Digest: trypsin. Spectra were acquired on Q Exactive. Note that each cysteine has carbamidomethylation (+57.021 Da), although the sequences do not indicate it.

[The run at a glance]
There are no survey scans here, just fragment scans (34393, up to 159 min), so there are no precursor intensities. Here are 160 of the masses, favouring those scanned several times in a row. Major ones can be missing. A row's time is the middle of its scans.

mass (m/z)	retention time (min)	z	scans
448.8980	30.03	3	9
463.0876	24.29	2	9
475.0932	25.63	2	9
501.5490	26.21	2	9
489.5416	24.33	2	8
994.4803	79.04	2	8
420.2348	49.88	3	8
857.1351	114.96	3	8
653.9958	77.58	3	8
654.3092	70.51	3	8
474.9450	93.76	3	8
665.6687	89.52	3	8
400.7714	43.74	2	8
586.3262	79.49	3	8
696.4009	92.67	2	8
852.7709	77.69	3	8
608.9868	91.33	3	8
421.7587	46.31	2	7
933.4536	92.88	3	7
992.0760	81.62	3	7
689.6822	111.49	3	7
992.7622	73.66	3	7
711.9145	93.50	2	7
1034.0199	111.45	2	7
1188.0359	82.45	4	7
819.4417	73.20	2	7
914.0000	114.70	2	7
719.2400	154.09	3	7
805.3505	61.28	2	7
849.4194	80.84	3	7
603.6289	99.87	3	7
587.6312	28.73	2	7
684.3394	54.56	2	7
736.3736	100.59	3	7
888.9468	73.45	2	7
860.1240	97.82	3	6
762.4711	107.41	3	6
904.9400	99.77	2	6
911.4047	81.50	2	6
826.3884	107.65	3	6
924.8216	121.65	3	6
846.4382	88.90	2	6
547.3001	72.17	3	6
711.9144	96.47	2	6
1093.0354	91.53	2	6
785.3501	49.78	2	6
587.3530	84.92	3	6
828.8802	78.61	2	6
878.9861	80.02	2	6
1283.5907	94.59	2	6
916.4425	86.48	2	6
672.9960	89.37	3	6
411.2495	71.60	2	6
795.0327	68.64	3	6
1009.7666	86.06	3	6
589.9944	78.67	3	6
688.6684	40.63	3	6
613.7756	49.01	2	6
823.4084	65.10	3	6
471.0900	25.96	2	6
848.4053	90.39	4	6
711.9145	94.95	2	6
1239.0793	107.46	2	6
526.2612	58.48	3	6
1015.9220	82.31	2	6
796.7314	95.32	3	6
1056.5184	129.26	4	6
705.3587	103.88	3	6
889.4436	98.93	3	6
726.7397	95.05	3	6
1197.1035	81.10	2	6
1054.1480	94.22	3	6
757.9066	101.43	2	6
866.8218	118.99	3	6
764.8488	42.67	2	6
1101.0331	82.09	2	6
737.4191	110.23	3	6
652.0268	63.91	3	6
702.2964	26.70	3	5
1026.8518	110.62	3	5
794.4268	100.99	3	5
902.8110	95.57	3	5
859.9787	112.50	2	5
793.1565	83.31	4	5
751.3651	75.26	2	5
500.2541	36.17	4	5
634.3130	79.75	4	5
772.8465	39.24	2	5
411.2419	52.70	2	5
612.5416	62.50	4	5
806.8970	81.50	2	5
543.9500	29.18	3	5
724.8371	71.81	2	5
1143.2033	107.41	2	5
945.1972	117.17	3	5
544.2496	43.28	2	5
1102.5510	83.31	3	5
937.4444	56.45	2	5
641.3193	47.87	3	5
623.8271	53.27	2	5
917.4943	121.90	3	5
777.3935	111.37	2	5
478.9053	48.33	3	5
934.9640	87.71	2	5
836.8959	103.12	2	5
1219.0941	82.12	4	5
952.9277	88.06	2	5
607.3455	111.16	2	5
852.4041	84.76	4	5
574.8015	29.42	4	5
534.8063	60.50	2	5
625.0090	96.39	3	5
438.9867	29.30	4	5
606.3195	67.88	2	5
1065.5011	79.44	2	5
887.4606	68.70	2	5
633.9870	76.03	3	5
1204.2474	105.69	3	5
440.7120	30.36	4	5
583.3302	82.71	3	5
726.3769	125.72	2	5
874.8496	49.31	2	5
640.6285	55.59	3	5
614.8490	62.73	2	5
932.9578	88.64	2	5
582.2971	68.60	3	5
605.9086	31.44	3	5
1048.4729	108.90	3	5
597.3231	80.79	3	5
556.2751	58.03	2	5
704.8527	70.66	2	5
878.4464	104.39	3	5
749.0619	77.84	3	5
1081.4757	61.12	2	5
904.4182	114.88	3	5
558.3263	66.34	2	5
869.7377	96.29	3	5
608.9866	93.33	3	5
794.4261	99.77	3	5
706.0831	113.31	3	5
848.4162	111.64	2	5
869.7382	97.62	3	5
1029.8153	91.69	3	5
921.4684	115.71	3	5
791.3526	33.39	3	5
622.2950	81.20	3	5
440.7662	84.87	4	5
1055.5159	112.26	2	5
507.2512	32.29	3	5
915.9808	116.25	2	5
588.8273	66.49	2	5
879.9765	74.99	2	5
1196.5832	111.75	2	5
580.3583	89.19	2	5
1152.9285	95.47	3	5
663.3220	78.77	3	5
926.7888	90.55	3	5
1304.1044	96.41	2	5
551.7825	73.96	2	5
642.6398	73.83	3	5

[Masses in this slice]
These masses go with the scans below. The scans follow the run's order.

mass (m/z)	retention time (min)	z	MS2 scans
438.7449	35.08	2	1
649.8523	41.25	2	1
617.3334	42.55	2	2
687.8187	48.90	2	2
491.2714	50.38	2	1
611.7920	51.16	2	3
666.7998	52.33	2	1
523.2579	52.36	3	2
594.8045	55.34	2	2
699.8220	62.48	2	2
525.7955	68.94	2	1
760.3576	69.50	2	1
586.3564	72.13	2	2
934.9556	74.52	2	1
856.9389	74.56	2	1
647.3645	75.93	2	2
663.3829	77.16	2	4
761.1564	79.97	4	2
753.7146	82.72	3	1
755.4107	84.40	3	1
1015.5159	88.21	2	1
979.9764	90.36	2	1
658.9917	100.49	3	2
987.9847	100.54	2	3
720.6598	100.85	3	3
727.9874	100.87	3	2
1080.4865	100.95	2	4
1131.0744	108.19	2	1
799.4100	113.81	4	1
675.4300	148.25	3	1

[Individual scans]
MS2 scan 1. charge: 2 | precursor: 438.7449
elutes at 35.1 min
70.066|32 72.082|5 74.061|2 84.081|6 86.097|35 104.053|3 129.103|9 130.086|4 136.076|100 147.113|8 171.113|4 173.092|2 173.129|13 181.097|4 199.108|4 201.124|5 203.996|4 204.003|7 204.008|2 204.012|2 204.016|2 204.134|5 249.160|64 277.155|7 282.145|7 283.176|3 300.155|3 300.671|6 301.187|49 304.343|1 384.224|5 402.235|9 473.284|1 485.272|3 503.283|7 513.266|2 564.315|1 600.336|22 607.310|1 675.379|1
Fragment ions:
70.066,Imm-P
74.061,Imm-T
84.081,Imm-K-NH3
86.097,Imm-L/I
129.103,y1-H2O
130.086,y1-NH3
136.076,Imm-Y
147.113,y1
171.113,int PT-CO
181.097,int PT-H2O
199.108,int PT
204.134,y2
249.160,a2
277.155,b2
282.145,int PTT-H2O
283.176,y3-H2O
300.155,int PTT
300.671,y6^2+
301.187,y3
384.224,y4-H2O
402.235,y4
485.272,y5-H2O
503.283,y5
600.336,y6
Assignment: YLPTTPGK
ID confidence: 0.99

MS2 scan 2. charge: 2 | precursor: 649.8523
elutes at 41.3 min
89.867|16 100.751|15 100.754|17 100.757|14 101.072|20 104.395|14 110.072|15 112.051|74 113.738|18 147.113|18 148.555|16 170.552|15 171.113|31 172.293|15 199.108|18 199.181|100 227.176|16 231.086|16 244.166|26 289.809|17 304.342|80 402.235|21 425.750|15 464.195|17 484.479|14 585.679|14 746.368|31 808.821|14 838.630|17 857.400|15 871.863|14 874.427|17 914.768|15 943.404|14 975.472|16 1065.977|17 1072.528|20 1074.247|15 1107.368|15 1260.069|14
Fragment ions:
101.072,Imm-Q
147.113,y1
199.181,a2
227.176,b2
244.166,y2
402.235,y4
746.368,y8
857.400,y9-NH3
874.427,y9
975.472,y10
1072.528,y11
Assignment: LLPTQSAADSAPK
ID confidence: 0.99

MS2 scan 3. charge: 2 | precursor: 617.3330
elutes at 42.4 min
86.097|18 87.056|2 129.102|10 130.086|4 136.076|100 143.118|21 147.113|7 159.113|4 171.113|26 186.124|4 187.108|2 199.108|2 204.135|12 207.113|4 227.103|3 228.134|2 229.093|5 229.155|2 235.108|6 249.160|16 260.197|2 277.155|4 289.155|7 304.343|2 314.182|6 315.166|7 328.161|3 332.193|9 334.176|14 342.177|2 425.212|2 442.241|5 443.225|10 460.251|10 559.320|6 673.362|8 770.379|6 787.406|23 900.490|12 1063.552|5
Fragment ions:
86.097,Imm-L/I
87.056,Imm-N
129.102,y1-H2O
130.086,y1-NH3
136.076,Imm-Y
143.118,a2
147.113,y1
171.113,b2
186.124,y2-H2O
187.108,y2-NH3
204.135,y2
207.113,int AY-CO
228.134,int LN
229.093,int NN
235.108,int AY
249.160,int YL-CO
277.155,int YL
314.182,y3-H2O
315.166,y3-NH3
328.161,int NNV
332.193,y3
334.176,b3
342.177,int LNN
442.241,y4-H2O
443.225,y4-NH3
460.251,y4
559.320,y5
673.362,y6
770.379,y7-NH3
787.406,y7
900.490,y8
1063.552,y9
Assignment: VAYLNNVQQGK
ID confidence: 0.99

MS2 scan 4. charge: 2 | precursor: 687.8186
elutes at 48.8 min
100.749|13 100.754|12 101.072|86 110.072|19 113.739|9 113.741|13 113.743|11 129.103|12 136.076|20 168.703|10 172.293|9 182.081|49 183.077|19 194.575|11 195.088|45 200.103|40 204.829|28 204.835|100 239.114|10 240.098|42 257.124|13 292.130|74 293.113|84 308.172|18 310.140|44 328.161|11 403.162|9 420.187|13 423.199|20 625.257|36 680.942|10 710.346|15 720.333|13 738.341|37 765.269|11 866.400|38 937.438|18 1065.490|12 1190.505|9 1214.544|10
Fragment ions:
101.072,Imm-Q
110.072,Imm-H
136.076,Imm-Y
182.081,y1
195.088,b2
200.103,int QA
257.124,int QQ
292.130,y2-H2O
293.113,y2-NH3
308.172,b3
310.140,y2
328.161,int QAQ
420.187,y3-H2O
423.199,b4
625.257,b6
710.346,a7
720.333,b7-H2O
738.341,b7
866.400,b8
937.438,b9
1065.490,b10
Assignment: GHLDDSLQAQQY
ID confidence: 0.99

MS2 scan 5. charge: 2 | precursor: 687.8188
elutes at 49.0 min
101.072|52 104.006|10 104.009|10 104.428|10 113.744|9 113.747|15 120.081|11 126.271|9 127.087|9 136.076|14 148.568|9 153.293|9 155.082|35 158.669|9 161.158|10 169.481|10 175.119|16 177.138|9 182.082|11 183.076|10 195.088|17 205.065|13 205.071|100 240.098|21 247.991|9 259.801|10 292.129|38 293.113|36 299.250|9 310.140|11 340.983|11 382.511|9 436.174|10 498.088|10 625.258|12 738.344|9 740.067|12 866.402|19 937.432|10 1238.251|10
The same precursor as scan 4 and at about the same time. Recurring here: that scan's b2, b6, b7, b8, b9, y1 and y2.
Fragment ions:
101.072,Imm-Q
136.076,Imm-Y
182.082,y1
195.088,b2
292.129,y2-H2O
293.113,y2-NH3
310.140,y2
625.258,b6
738.344,b7
866.402,b8
937.432,b9
Assignment: GHLDDSLQAQQY
ID confidence: 0.99

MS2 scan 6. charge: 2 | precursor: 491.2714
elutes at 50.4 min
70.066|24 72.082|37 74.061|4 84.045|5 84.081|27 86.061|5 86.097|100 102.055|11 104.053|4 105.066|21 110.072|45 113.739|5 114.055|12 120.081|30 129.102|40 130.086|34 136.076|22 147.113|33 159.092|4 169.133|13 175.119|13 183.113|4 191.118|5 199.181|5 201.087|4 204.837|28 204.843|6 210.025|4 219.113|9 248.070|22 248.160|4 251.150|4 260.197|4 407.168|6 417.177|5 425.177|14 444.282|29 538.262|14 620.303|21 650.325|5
Fragment ions:
70.066,Imm-P
84.081,Imm-K-NH3
86.061,a1
86.097,Imm-L/I
110.072,Imm-H
114.055,b1
129.102,y1-H2O
130.086,y1-NH3
147.113,y1
201.087,b2
251.150,int HL
260.197,y2
407.168,b4-H2O
425.177,b4
444.282,y4
538.262,b5
Assignment: [Acetyl]-ASSHLPSLK
ID confidence: 0.99

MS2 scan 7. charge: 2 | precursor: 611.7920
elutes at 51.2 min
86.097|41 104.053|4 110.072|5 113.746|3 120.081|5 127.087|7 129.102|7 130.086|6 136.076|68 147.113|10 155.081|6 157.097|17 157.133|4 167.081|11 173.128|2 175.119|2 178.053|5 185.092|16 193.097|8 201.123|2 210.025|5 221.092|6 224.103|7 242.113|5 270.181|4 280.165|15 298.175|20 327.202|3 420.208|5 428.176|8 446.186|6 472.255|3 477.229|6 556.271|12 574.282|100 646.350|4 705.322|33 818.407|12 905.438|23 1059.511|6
Fragment ions:
86.097,Imm-L/I
104.053,Imm-M
127.087,int GP-CO
129.102,y1-H2O
130.086,y1-NH3
136.076,Imm-Y
147.113,y1
155.081,int GP
157.097,int PS-CO
167.081,int PS-H2O
173.128,int SL-CO
185.092,int PS
193.097,a2
201.123,int SL
221.092,b2
224.103,int GPS-H2O
242.113,int GPS
280.165,int PSL-H2O
298.175,int PSL
420.208,y4
428.176,int PGGSE
477.229,y5
556.271,y6-H2O
574.282,y6
705.322,y7
818.407,y8
905.438,y9
1059.511,y11
Assignment: YGPSLMPGGSEK
ID confidence: 0.99

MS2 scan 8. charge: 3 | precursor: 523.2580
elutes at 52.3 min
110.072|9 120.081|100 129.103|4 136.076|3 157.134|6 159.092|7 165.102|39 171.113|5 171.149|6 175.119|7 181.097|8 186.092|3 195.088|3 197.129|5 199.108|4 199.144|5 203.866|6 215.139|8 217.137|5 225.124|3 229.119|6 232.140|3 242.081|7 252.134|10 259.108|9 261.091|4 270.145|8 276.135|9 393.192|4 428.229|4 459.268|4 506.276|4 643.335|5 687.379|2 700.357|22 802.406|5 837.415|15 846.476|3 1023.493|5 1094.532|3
Fragment ions:
110.072,Imm-H
120.081,Imm-F
159.092,Imm-W
171.113,int PT-CO
175.119,y1
181.097,int PT-H2O
195.088,int HG
199.108,int PT
252.134,int PTA-H2O
259.108,b2-NH3
270.145,int PTA
276.135,b2
393.192,y3
506.276,y4
643.335,y5
700.357,y6
837.415,y7
1023.493,y8
1094.532,y9
Assignment: FQPTAWHGHISMR
ID confidence: 0.99

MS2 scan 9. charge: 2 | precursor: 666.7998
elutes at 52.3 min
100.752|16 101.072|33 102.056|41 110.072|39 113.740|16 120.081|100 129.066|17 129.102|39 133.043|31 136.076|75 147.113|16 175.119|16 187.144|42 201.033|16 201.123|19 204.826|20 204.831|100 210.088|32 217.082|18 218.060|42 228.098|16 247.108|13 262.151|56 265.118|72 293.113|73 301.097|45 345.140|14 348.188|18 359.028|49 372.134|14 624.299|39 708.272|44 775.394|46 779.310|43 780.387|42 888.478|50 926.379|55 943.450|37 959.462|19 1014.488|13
Fragment ions:
102.056,Imm-E
120.081,Imm-F
129.102,y1-H2O
133.043,Imm-C(cam)
136.076,Imm-Y
147.113,y1
218.060,b2
301.097,b3-H2O
348.188,y3
372.134,b4-H2O
624.299,y5
780.387,y7
943.450,y8
1014.488,y9
Assignment: GCTAYGVFENSK
ID confidence: 0.99

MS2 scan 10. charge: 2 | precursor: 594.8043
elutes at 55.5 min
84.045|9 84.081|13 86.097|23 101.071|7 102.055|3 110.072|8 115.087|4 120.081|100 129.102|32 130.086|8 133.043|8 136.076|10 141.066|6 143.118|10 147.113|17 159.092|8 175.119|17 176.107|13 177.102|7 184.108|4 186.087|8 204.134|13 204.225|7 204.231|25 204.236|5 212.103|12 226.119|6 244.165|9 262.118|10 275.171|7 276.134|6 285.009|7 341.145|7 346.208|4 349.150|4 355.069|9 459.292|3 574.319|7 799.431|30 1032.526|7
Fragment ions:
84.045,Imm-Q-NH3
84.081,Imm-K-NH3
86.097,Imm-L/I
101.071,a2
120.081,Imm-F
129.102,y1-H2O
130.086,y1-NH3
147.113,y1
184.108,int NP-CO
204.134,y2
212.103,int NP
226.119,int PQ
262.118,int FN
275.171,y3
276.134,b3
341.145,int PQD
346.208,y4
459.292,y5
574.319,y6
799.431,y8
Assignment: AGFNPQDIAAGK
ID confidence: 0.99

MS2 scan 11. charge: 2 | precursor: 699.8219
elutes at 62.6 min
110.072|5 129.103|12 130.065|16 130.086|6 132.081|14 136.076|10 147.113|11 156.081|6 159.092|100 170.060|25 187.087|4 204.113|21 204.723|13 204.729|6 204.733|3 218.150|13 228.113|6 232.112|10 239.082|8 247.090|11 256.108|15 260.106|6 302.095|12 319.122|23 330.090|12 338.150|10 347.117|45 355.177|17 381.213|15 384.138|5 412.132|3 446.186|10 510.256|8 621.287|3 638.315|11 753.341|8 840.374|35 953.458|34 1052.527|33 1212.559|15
Fragment ions:
129.103,y1-H2O
130.086,y1-NH3
136.076,Imm-Y
147.113,y1
159.092,Imm-W
218.150,y2
232.112,int CV-CO
260.106,int CV
319.122,a2
347.117,b2
381.213,y3
446.186,b3
510.256,y4
621.287,y5-NH3
638.315,y5
753.341,y6
840.374,y7
953.458,y8
1052.527,y9
1212.559,y10
Assignment: WCVLSDQEYAK
ID confidence: 0.99

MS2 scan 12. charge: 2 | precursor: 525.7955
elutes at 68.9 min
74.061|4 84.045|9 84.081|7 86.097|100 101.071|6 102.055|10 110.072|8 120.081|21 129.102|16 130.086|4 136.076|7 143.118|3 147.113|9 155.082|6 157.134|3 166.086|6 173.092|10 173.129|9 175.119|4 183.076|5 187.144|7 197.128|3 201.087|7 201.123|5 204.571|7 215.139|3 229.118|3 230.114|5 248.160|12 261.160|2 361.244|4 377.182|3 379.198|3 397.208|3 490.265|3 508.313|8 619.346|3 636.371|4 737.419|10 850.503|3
Fragment ions:
74.061,Imm-T
84.045,Imm-E-H2O
84.081,Imm-K-NH3
86.097,Imm-L/I
101.071,Imm-Q
102.055,a1
120.081,Imm-F
129.102,y1-H2O
130.086,y1-NH3
147.113,y1
173.092,a2
183.076,b2-H2O
187.144,int LT-CO
197.128,int LT-H2O
201.087,b2
215.139,int LT
230.114,int TQ
248.160,y2
261.160,int FL
361.244,y3
377.182,int TQF
397.208,b4-H2O
490.265,int LTQF
508.313,y4
619.346,y5-NH3
636.371,y5
737.419,y6
850.503,y7
Assignment: EALTQFLTK
ID confidence: 0.99

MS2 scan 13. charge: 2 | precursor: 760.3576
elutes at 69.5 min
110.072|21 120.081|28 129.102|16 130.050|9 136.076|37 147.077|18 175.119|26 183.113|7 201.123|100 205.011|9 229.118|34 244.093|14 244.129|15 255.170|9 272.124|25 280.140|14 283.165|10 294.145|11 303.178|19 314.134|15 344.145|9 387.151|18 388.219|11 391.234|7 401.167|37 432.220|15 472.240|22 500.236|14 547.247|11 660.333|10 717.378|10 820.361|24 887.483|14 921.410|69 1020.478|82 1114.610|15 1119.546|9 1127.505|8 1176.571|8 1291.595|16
Fragment ions:
175.119,y1
201.123,a2
229.118,b2
272.124,int DGV
303.178,y2
344.145,b3
401.167,b4
432.220,y3
472.240,a5
500.236,b5
547.247,y4
660.333,y5
820.361,y6
921.410,y7
1020.478,y8
1119.546,y9
1176.571,y10
1291.595,y11
Assignment: DIDGVVTCLDEQR
ID confidence: 0.99
Looks chimeric with: DAGYGGLGLSIEGPSK, 2+, precursor 760.88. Ions: b3 244.093, y4 388.219, y7 717.378, y9 887.483, y12 1114.610

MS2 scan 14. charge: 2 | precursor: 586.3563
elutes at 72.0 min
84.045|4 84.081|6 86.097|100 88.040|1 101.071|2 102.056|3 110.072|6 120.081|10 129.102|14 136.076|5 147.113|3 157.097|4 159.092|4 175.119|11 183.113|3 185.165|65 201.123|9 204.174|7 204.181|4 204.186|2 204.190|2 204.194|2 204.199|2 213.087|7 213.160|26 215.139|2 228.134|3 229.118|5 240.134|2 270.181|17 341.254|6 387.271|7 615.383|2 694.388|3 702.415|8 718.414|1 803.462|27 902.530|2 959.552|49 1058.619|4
Fragment ions:
86.097,Imm-L/I
88.040,Imm-D
129.102,int VG-CO
157.097,int VG
175.119,y1
183.113,int VT-H2O
185.165,a2
201.123,int VT
213.160,b2
229.118,int LD
270.181,b3
387.271,y3
615.383,y5
702.415,y6
803.462,y7
902.530,y8
959.552,y9
1058.619,y10
Assignment: IVGVTSLDIVR
ID confidence: 0.99

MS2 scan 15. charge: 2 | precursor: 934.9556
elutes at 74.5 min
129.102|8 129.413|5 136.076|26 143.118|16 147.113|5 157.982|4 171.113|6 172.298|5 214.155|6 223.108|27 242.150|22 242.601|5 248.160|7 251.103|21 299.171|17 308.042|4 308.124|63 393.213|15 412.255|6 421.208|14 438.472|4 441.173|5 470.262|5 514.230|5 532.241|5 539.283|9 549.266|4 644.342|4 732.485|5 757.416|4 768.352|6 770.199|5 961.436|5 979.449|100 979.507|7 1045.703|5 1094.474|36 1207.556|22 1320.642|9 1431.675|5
Fragment ions:
129.102,y1-H2O
136.076,Imm-Y
143.118,int GI-CO
147.113,y1
171.113,int GI
214.155,int IQ-CO
223.108,a2
242.150,int IQ
248.160,y2
251.103,b2
299.171,int GIQ
308.124,b3
393.213,a4
412.255,int GIQL
421.208,b4
441.173,int DPNN
470.262,int QLLD
532.241,b5-NH3
539.283,y4
549.266,b5
644.342,b6-H2O
757.416,b7-H2O
768.352,y6
961.436,y8-H2O
979.449,y8
1094.474,y9
1207.556,y10
1320.642,y11
1431.675,y12-NH3
Assignment: SYGIQLLDPNNDYQTK
ID confidence: 0.99

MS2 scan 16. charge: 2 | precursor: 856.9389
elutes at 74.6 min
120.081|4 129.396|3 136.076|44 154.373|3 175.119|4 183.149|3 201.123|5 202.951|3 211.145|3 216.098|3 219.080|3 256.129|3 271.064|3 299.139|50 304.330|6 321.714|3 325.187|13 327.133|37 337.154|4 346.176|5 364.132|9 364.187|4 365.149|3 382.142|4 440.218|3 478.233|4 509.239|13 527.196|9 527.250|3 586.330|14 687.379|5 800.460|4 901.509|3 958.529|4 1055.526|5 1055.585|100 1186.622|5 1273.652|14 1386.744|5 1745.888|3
Fragment ions:
136.076,Imm-Y
175.119,y1
201.123,int LS
216.098,int QS
219.080,int SM
256.129,int PGT
299.139,a2
327.133,b2
346.176,int YLS-H2O
364.187,int YLS
440.218,b3
509.239,b4-H2O
527.250,b4
586.330,y5
687.379,y6
800.460,y7
901.509,y8
958.529,y9
1055.585,y10
1186.622,y11
1273.652,y12
1386.744,y13
Assignment: YYLSMPGTITPQSVR
ID confidence: 0.99

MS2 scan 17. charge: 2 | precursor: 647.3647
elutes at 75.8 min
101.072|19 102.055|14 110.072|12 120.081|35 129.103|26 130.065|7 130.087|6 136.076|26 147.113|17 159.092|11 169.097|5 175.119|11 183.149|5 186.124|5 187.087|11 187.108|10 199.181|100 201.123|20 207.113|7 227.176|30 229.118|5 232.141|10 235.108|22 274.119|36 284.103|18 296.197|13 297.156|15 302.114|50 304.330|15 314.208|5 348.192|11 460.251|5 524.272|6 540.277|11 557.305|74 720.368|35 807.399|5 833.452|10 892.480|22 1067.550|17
Fragment ions:
101.072,Imm-Q
120.081,Imm-F
129.103,y1-H2O
130.087,y1-NH3
136.076,Imm-Y
147.113,y1
169.097,int PA
199.181,a2
201.123,int IS
207.113,int SF-CO
227.176,b2
235.108,int SF
296.197,b3-H2O
297.156,int PAQ
314.208,b3
348.192,int ISF
460.251,y4
540.277,y5-NH3
557.305,y5
720.368,y6
833.452,y7
1067.550,y9
Assignment: LISFLYPAQNK
ID confidence: 0.99

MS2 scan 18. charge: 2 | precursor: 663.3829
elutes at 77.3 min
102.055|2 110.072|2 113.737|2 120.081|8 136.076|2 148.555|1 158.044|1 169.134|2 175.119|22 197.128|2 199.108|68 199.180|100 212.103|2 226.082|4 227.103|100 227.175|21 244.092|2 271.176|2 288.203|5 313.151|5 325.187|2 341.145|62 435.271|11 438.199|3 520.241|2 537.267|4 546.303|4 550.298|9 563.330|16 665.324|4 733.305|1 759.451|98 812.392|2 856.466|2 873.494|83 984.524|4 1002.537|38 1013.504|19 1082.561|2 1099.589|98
Fragment ions:
102.055,Imm-E
120.081,Imm-F
169.134,int PV-CO
175.119,y1
197.128,int PV
199.108,int PE-CO
199.180,a2
212.103,int NP
226.082,int EN-H2O
227.103,int PE
227.175,b2
244.092,int EN
271.176,y2-NH3
288.203,y2
325.187,int PVQ
341.145,int PEN
435.271,y3
438.199,int PENP
537.267,int PENPV
546.303,y4-NH3
550.298,y9^2+
563.330,y4
665.324,int PENPVQ
759.451,y6
856.466,y7-NH3
873.494,y7
984.524,y8-H2O
1002.537,y8
1082.561,y9-NH3
1099.589,y9
Assignment: IIPENPVQFIR
ID confidence: 0.99

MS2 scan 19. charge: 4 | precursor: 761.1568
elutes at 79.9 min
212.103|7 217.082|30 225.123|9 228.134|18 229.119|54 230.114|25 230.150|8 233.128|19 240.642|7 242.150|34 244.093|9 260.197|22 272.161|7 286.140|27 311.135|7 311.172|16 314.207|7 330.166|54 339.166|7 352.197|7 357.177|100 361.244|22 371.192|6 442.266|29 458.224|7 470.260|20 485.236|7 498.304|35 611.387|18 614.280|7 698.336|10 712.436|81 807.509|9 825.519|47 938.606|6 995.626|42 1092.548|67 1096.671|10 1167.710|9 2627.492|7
Fragment ions:
212.103,int QT-H2O
229.119,int ID
230.114,int QT
230.150,int TK
242.150,b3
260.197,y2
272.161,int TGL
286.140,int GID
339.166,b4-H2O
352.197,int TLH
357.177,b4
361.244,y3
371.192,int QEI
442.266,a5
458.224,int DLQT
470.260,b5
498.304,y4
611.387,y5
712.436,y6
807.509,y7-H2O
825.519,y7
938.606,y8
995.626,y9
1096.671,y10
1167.710,y11
Assignment: AGIDLQTGTSTQEITKDDATGLLTLHTLK
ID confidence: 0.90

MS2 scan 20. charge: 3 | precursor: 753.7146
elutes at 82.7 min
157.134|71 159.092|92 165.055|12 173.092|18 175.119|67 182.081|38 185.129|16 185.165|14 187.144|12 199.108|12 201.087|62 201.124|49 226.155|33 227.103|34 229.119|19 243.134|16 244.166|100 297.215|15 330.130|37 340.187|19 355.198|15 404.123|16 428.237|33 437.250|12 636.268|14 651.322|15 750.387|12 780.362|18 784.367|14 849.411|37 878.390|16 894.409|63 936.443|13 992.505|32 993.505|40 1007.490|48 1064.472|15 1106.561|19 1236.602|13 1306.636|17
Fragment ions:
159.092,Imm-W
175.119,y1
340.187,int PEL
428.237,b3
651.322,y5
750.387,b6-NH3
780.362,y6
894.409,y7
1007.490,y8
1106.561,y9
1306.636,y11
Assignment: RRDPELWAEVLNESNQFR
ID confidence: 0.90

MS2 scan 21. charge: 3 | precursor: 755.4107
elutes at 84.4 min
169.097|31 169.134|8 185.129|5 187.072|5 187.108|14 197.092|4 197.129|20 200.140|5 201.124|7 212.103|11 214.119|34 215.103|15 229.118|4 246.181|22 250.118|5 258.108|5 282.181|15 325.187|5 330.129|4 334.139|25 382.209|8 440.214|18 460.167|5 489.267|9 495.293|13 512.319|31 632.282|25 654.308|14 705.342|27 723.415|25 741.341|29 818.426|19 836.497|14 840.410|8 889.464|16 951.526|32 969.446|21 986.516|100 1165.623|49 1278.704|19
Fragment ions:
169.097,b2-NH3
185.129,int AL
187.108,int DV-CO
201.124,int LS
212.103,int PN
214.119,int VN
215.103,int DV
229.118,int ID
246.181,y2
258.108,int EQ
282.181,int LPA
325.187,int NLP
330.129,int DVD
382.209,b4-NH3
440.214,int PNID
460.167,int SEQD
489.267,y4
495.293,b5-NH3
512.319,b5
654.308,int PNIDVD
705.342,y6
723.415,b7
818.426,y7
836.497,b8
889.464,y8
951.526,b9
986.516,y9
1165.623,b11
1278.704,b12
Assignment: KGVNLPNIDVDLPALSEQDVK
ID confidence: 0.99

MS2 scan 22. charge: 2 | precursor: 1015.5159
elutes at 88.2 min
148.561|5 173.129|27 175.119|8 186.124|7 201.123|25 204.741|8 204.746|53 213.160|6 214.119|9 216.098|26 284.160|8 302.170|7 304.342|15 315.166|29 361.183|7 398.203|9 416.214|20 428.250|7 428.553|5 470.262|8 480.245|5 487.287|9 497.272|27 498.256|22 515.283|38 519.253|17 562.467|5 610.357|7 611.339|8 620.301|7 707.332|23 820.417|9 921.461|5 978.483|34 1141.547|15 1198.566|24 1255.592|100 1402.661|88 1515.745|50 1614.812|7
Fragment ions:
173.129,a2
175.119,y1
186.124,int NV-CO
201.123,b2
213.160,int VL
214.119,int NV
216.098,int TN
284.160,b3-H2O
302.170,b3
315.166,int TNV
361.183,y3
398.203,b4-H2O
416.214,b4
428.250,int LTNV
487.287,a5
497.272,b5-H2O
498.256,b5-NH3
515.283,b5
519.253,y5
610.357,b6-H2O
611.339,b6-NH3
620.301,y6
707.332,y7
820.417,y8
921.461,y9
978.483,y10
1141.547,y11
1198.566,y12
1255.592,y13
1402.661,y14
1515.745,y15
1614.812,y16
Assignment: SLTNVLFGGYGTLSTGTGER
ID confidence: 0.99

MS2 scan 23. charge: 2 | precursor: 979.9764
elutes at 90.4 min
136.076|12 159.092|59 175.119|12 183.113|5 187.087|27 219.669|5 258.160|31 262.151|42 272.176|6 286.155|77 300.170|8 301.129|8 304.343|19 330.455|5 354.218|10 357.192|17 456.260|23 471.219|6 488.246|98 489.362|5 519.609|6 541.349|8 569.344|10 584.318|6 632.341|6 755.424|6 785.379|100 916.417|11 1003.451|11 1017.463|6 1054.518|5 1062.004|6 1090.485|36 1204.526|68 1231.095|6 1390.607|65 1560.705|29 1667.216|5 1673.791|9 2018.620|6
Fragment ions:
159.092,Imm-W
175.119,y1
258.160,a2
262.151,y2
272.176,int WL-CO
286.155,b2
300.170,int WL
301.129,int WN
357.192,int WLG
456.260,b4
471.219,y4-NH3
488.246,y4
541.349,a5
569.344,b5
755.424,b6
785.379,y7
916.417,y8
1003.451,y9
1090.485,y10
1204.526,y11
1390.607,y12
1560.705,y14
1673.791,y15
Assignment: VWLGLWNSSMPAEPESR
ID confidence: 0.99

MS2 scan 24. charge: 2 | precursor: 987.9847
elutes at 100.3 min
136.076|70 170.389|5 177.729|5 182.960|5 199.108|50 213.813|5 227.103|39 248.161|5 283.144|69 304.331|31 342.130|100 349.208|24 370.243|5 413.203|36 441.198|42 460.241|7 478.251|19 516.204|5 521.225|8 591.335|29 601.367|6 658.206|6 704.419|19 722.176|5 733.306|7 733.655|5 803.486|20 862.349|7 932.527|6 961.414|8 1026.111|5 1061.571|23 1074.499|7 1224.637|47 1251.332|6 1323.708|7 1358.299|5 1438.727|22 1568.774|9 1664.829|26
Fragment ions:
136.076,Imm-Y
199.108,int PE-CO
227.103,int PE
248.161,y2
283.144,a2
342.130,int PED
349.208,y3
441.198,int PEDV
460.241,y4-H2O
478.251,y4
521.225,int VYEE
591.335,y5
704.419,y6
733.306,int PEDVYE
803.486,y7
932.527,y8
1061.571,y9
1224.637,y10
1323.708,y11
1438.727,y12
1664.829,y14
Assignment: FYPEDVYEEVILETTK
ID confidence: 0.99

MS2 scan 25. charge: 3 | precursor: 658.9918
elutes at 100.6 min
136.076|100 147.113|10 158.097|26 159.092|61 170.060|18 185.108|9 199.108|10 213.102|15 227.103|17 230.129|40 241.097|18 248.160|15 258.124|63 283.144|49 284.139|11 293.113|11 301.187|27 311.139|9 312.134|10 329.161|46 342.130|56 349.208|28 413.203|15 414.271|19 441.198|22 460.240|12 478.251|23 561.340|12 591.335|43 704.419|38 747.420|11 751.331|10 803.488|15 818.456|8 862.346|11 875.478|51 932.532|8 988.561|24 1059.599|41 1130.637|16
Same neutral mass as scan 24, in a different charge state and at about the same time. Recurring here: that scan's y2, y3, y4, y5, y6, y7 and y8.
Fragment ions:
136.076,Imm-Y
147.113,y1
248.160,y2
283.144,a2
311.139,b2
342.130,int PED
349.208,y3
441.198,int PEDV
460.240,y4-H2O
478.251,y4
591.335,y5
704.419,y6
751.331,b6
803.488,y7
932.532,y8
Assignment: FYPEDVYEEVILETTK
ID confidence: 0.99
Looks chimeric with: WAALGAWFLGPK, 2+, precursor 658.86. Ions: b2 258.124, y3 301.187, b3 329.161, y4 414.271, y5 561.340, y6 747.420, y7 818.456, y8 875.478, y9 988.561, y10 1059.599, y11 1130.637

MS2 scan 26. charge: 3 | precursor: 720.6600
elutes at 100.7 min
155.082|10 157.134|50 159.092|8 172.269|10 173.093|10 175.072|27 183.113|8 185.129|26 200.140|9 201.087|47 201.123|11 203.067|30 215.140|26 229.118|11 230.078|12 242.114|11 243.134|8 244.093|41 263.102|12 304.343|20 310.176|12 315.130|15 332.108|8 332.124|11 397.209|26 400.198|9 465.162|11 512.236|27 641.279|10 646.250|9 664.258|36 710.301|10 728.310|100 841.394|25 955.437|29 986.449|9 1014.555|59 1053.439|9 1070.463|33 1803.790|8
Fragment ions:
157.134,int AI-CO
173.093,int AE-CO
175.072,a2
183.113,int LS-H2O
185.129,int AI
201.087,int AE
201.123,int LS
203.067,b2
215.140,int EL-CO
229.118,int LD
230.078,int DN
243.134,int EL
244.093,int DQ
263.102,int FD
310.176,y2
315.130,int DQA
332.108,int SED
332.124,b3-H2O
397.209,y3
465.162,b4
512.236,y4
641.279,y5
646.250,b6-H2O
664.258,b6
710.301,y6-H2O
728.310,y6
841.394,y7
955.437,y8
1053.439,y9-NH3
1070.463,y9
Assignment: DSFDQAIAELDNLSEDSYK
ID confidence: 0.99

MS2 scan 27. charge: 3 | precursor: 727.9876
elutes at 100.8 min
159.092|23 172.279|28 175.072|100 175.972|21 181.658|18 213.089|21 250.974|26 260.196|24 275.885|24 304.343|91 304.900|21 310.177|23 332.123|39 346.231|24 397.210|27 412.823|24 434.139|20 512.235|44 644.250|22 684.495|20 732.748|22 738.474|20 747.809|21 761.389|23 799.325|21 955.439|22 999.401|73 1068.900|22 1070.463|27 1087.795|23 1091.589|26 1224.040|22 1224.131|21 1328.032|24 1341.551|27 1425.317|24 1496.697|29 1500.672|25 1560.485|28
Against scan 26, this peptide measures about 21.98 Da heavier. The peaks in common include that scan's y2, y3, y4, y8 and y9.
Fragment ions:
310.177,y2
397.210,y3
512.235,y4
799.325,b7
955.439,y8
999.401,b9
1070.463,y9
1341.551,b12
1496.697,y13
Assignment: DSFDQAIAELDNLSEDSYK with a sodium ion in place of a proton (+21.982 Da) (unlocalised)
ID confidence: 0.90

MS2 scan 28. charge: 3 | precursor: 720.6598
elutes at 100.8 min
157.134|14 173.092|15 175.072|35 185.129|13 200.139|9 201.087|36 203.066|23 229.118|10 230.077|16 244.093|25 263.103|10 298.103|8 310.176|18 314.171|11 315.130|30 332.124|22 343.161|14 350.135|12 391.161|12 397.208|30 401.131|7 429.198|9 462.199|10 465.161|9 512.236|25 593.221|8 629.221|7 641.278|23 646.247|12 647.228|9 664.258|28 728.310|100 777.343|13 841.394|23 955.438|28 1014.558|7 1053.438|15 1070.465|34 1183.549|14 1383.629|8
Same precursor as scan 26 and at about the same time. Shared peaks include that scan's y2, y3, y4, y5, y6, y7, y8 and y9.
Fragment ions:
157.134,int AI-CO
173.092,int AE-CO
175.072,a2
185.129,int AI
201.087,int AE
203.066,b2
229.118,int LD
230.077,int DN
244.093,int DQ
263.103,int FD
310.176,y2
314.171,int IAE
315.130,int DQA
332.124,b3-H2O
343.161,int LDN
350.135,b3
391.161,int FDQ
397.208,y3
429.198,int AELD
462.199,int FDQA
465.161,b4
512.236,y4
593.221,b5
641.278,y5
646.247,b6-H2O
647.228,b6-NH3
664.258,b6
728.310,y6
777.343,b7
841.394,y7
955.438,y8
1053.438,y9-NH3
1070.465,y9
1183.549,y10
1383.629,y12
Assignment: DSFDQAIAELDNLSEDSYK
ID confidence: 0.99

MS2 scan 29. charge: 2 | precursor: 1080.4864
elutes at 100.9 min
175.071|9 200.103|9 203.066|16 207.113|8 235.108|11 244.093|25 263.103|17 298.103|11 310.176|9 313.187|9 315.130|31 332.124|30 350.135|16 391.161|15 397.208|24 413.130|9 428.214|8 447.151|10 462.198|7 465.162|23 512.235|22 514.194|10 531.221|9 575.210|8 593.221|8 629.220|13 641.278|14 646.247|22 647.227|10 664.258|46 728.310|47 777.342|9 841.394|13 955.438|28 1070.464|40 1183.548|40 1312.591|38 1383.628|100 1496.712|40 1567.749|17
The same neutral mass as scan 26, at another charge and at about the same time. Recurring here: scan 26's y2, y3, y4, y5, y6, y7, y8 and y9.
Fragment ions:
175.071,a2
200.103,int QA
203.066,b2
207.113,int SF-CO
235.108,int SF
244.093,int DQ
263.103,int FD
310.176,y2
313.187,int QAI
315.130,int DQA
332.124,b3-H2O
350.135,b3
391.161,int FDQ
397.208,y3
428.214,int DQAI
447.151,b4-H2O
462.198,int FDQA
465.162,b4
512.235,y4
575.210,b5-H2O
593.221,b5
641.278,y5
646.247,b6-H2O
647.227,b6-NH3
664.258,b6
728.310,y6
777.342,b7
841.394,y7
955.438,y8
1070.464,y9
1183.548,y10
1312.591,y11
1383.628,y12
1496.712,y13
1567.749,y14
Assignment: DSFDQAIAELDNLSEDSYK
ID confidence: 0.99

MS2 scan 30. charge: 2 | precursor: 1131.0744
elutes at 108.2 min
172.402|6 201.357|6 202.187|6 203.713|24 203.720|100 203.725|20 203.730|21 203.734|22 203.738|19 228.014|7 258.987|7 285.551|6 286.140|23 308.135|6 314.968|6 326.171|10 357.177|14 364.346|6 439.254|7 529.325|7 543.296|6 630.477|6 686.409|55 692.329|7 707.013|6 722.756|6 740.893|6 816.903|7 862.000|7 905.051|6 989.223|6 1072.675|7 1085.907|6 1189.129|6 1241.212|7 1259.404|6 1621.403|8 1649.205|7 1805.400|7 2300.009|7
Fragment ions:
286.140,b3
357.177,b4
686.409,y6
Assignment: GDIALDDIEFLNCVPLDLTK
ID confidence: 0.60
Alternative assignments: none of these (prob. 0.40)

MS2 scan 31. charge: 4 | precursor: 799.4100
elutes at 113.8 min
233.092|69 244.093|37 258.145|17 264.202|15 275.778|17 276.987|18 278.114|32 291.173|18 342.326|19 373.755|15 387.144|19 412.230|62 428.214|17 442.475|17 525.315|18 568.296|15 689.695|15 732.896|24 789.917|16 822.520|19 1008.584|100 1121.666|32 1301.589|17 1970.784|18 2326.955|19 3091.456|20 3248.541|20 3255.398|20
Fragment ions:
258.145,y2-NH3
278.114,b2
412.230,y3
428.214,int LDQA
525.315,y4
822.520,y7
1008.584,y9
1121.666,y10
Assignment: YNEDVNGFRDSLAYLDQALGEALLLHQK selected as M+2
ID confidence: 0.55
Alternative assignments: none of these (prob. 0.45)

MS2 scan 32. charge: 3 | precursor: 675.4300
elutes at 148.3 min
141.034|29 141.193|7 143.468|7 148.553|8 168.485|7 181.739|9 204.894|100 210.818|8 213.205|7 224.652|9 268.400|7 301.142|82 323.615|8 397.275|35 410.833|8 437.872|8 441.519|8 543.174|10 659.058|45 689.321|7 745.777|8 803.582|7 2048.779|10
Fragment ions: -
Assignment: not identified

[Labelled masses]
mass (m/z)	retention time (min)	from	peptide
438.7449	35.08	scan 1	YLPTTPGK
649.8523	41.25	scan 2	LLPTQSAADSAPK
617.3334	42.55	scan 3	VAYLNNVQQGK
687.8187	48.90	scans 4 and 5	GHLDDSLQAQQY
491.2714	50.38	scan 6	[Acetyl]-ASSHLPSLK
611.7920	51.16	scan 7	YGPSLMPGGSEK
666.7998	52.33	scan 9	GCTAYGVFENSK
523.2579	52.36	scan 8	FQPTAWHGHISMR
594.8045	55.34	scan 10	AGFNPQDIAAGK
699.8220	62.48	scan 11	WCVLSDQEYAK
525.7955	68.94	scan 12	EALTQFLTK
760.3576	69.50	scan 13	DIDGVVTCLDEQR
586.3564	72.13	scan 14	IVGVTSLDIVR
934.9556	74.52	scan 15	SYGIQLLDPNNDYQTK
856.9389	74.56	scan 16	YYLSMPGTITPQSVR
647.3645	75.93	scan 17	LISFLYPAQNK
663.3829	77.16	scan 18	IIPENPVQFIR
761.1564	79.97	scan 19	AGIDLQTGTSTQEITKDDATGLLTLHTLK
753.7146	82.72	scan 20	RRDPELWAEVLNESNQFR
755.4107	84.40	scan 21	KGVNLPNIDVDLPALSEQDVK
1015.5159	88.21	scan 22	SLTNVLFGGYGTLSTGTGER
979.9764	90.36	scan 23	VWLGLWNSSMPAEPESR
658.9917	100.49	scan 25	FYPEDVYEEVILETTK
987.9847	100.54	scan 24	FYPEDVYEEVILETTK
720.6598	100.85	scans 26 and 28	DSFDQAIAELDNLSEDSYK
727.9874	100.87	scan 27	DSFDQAIAELDNLSEDSYK with a sodium ion in place of a proton (+21.982 Da); the site is not settled
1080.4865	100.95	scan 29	DSFDQAIAELDNLSEDSYK
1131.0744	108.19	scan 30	GDIALDDIEFLNCVPLDLTK (uncertain)
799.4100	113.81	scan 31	YNEDVNGFRDSLAYLDQALGEALLLHQK selected as M+2 (uncertain)
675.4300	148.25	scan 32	no label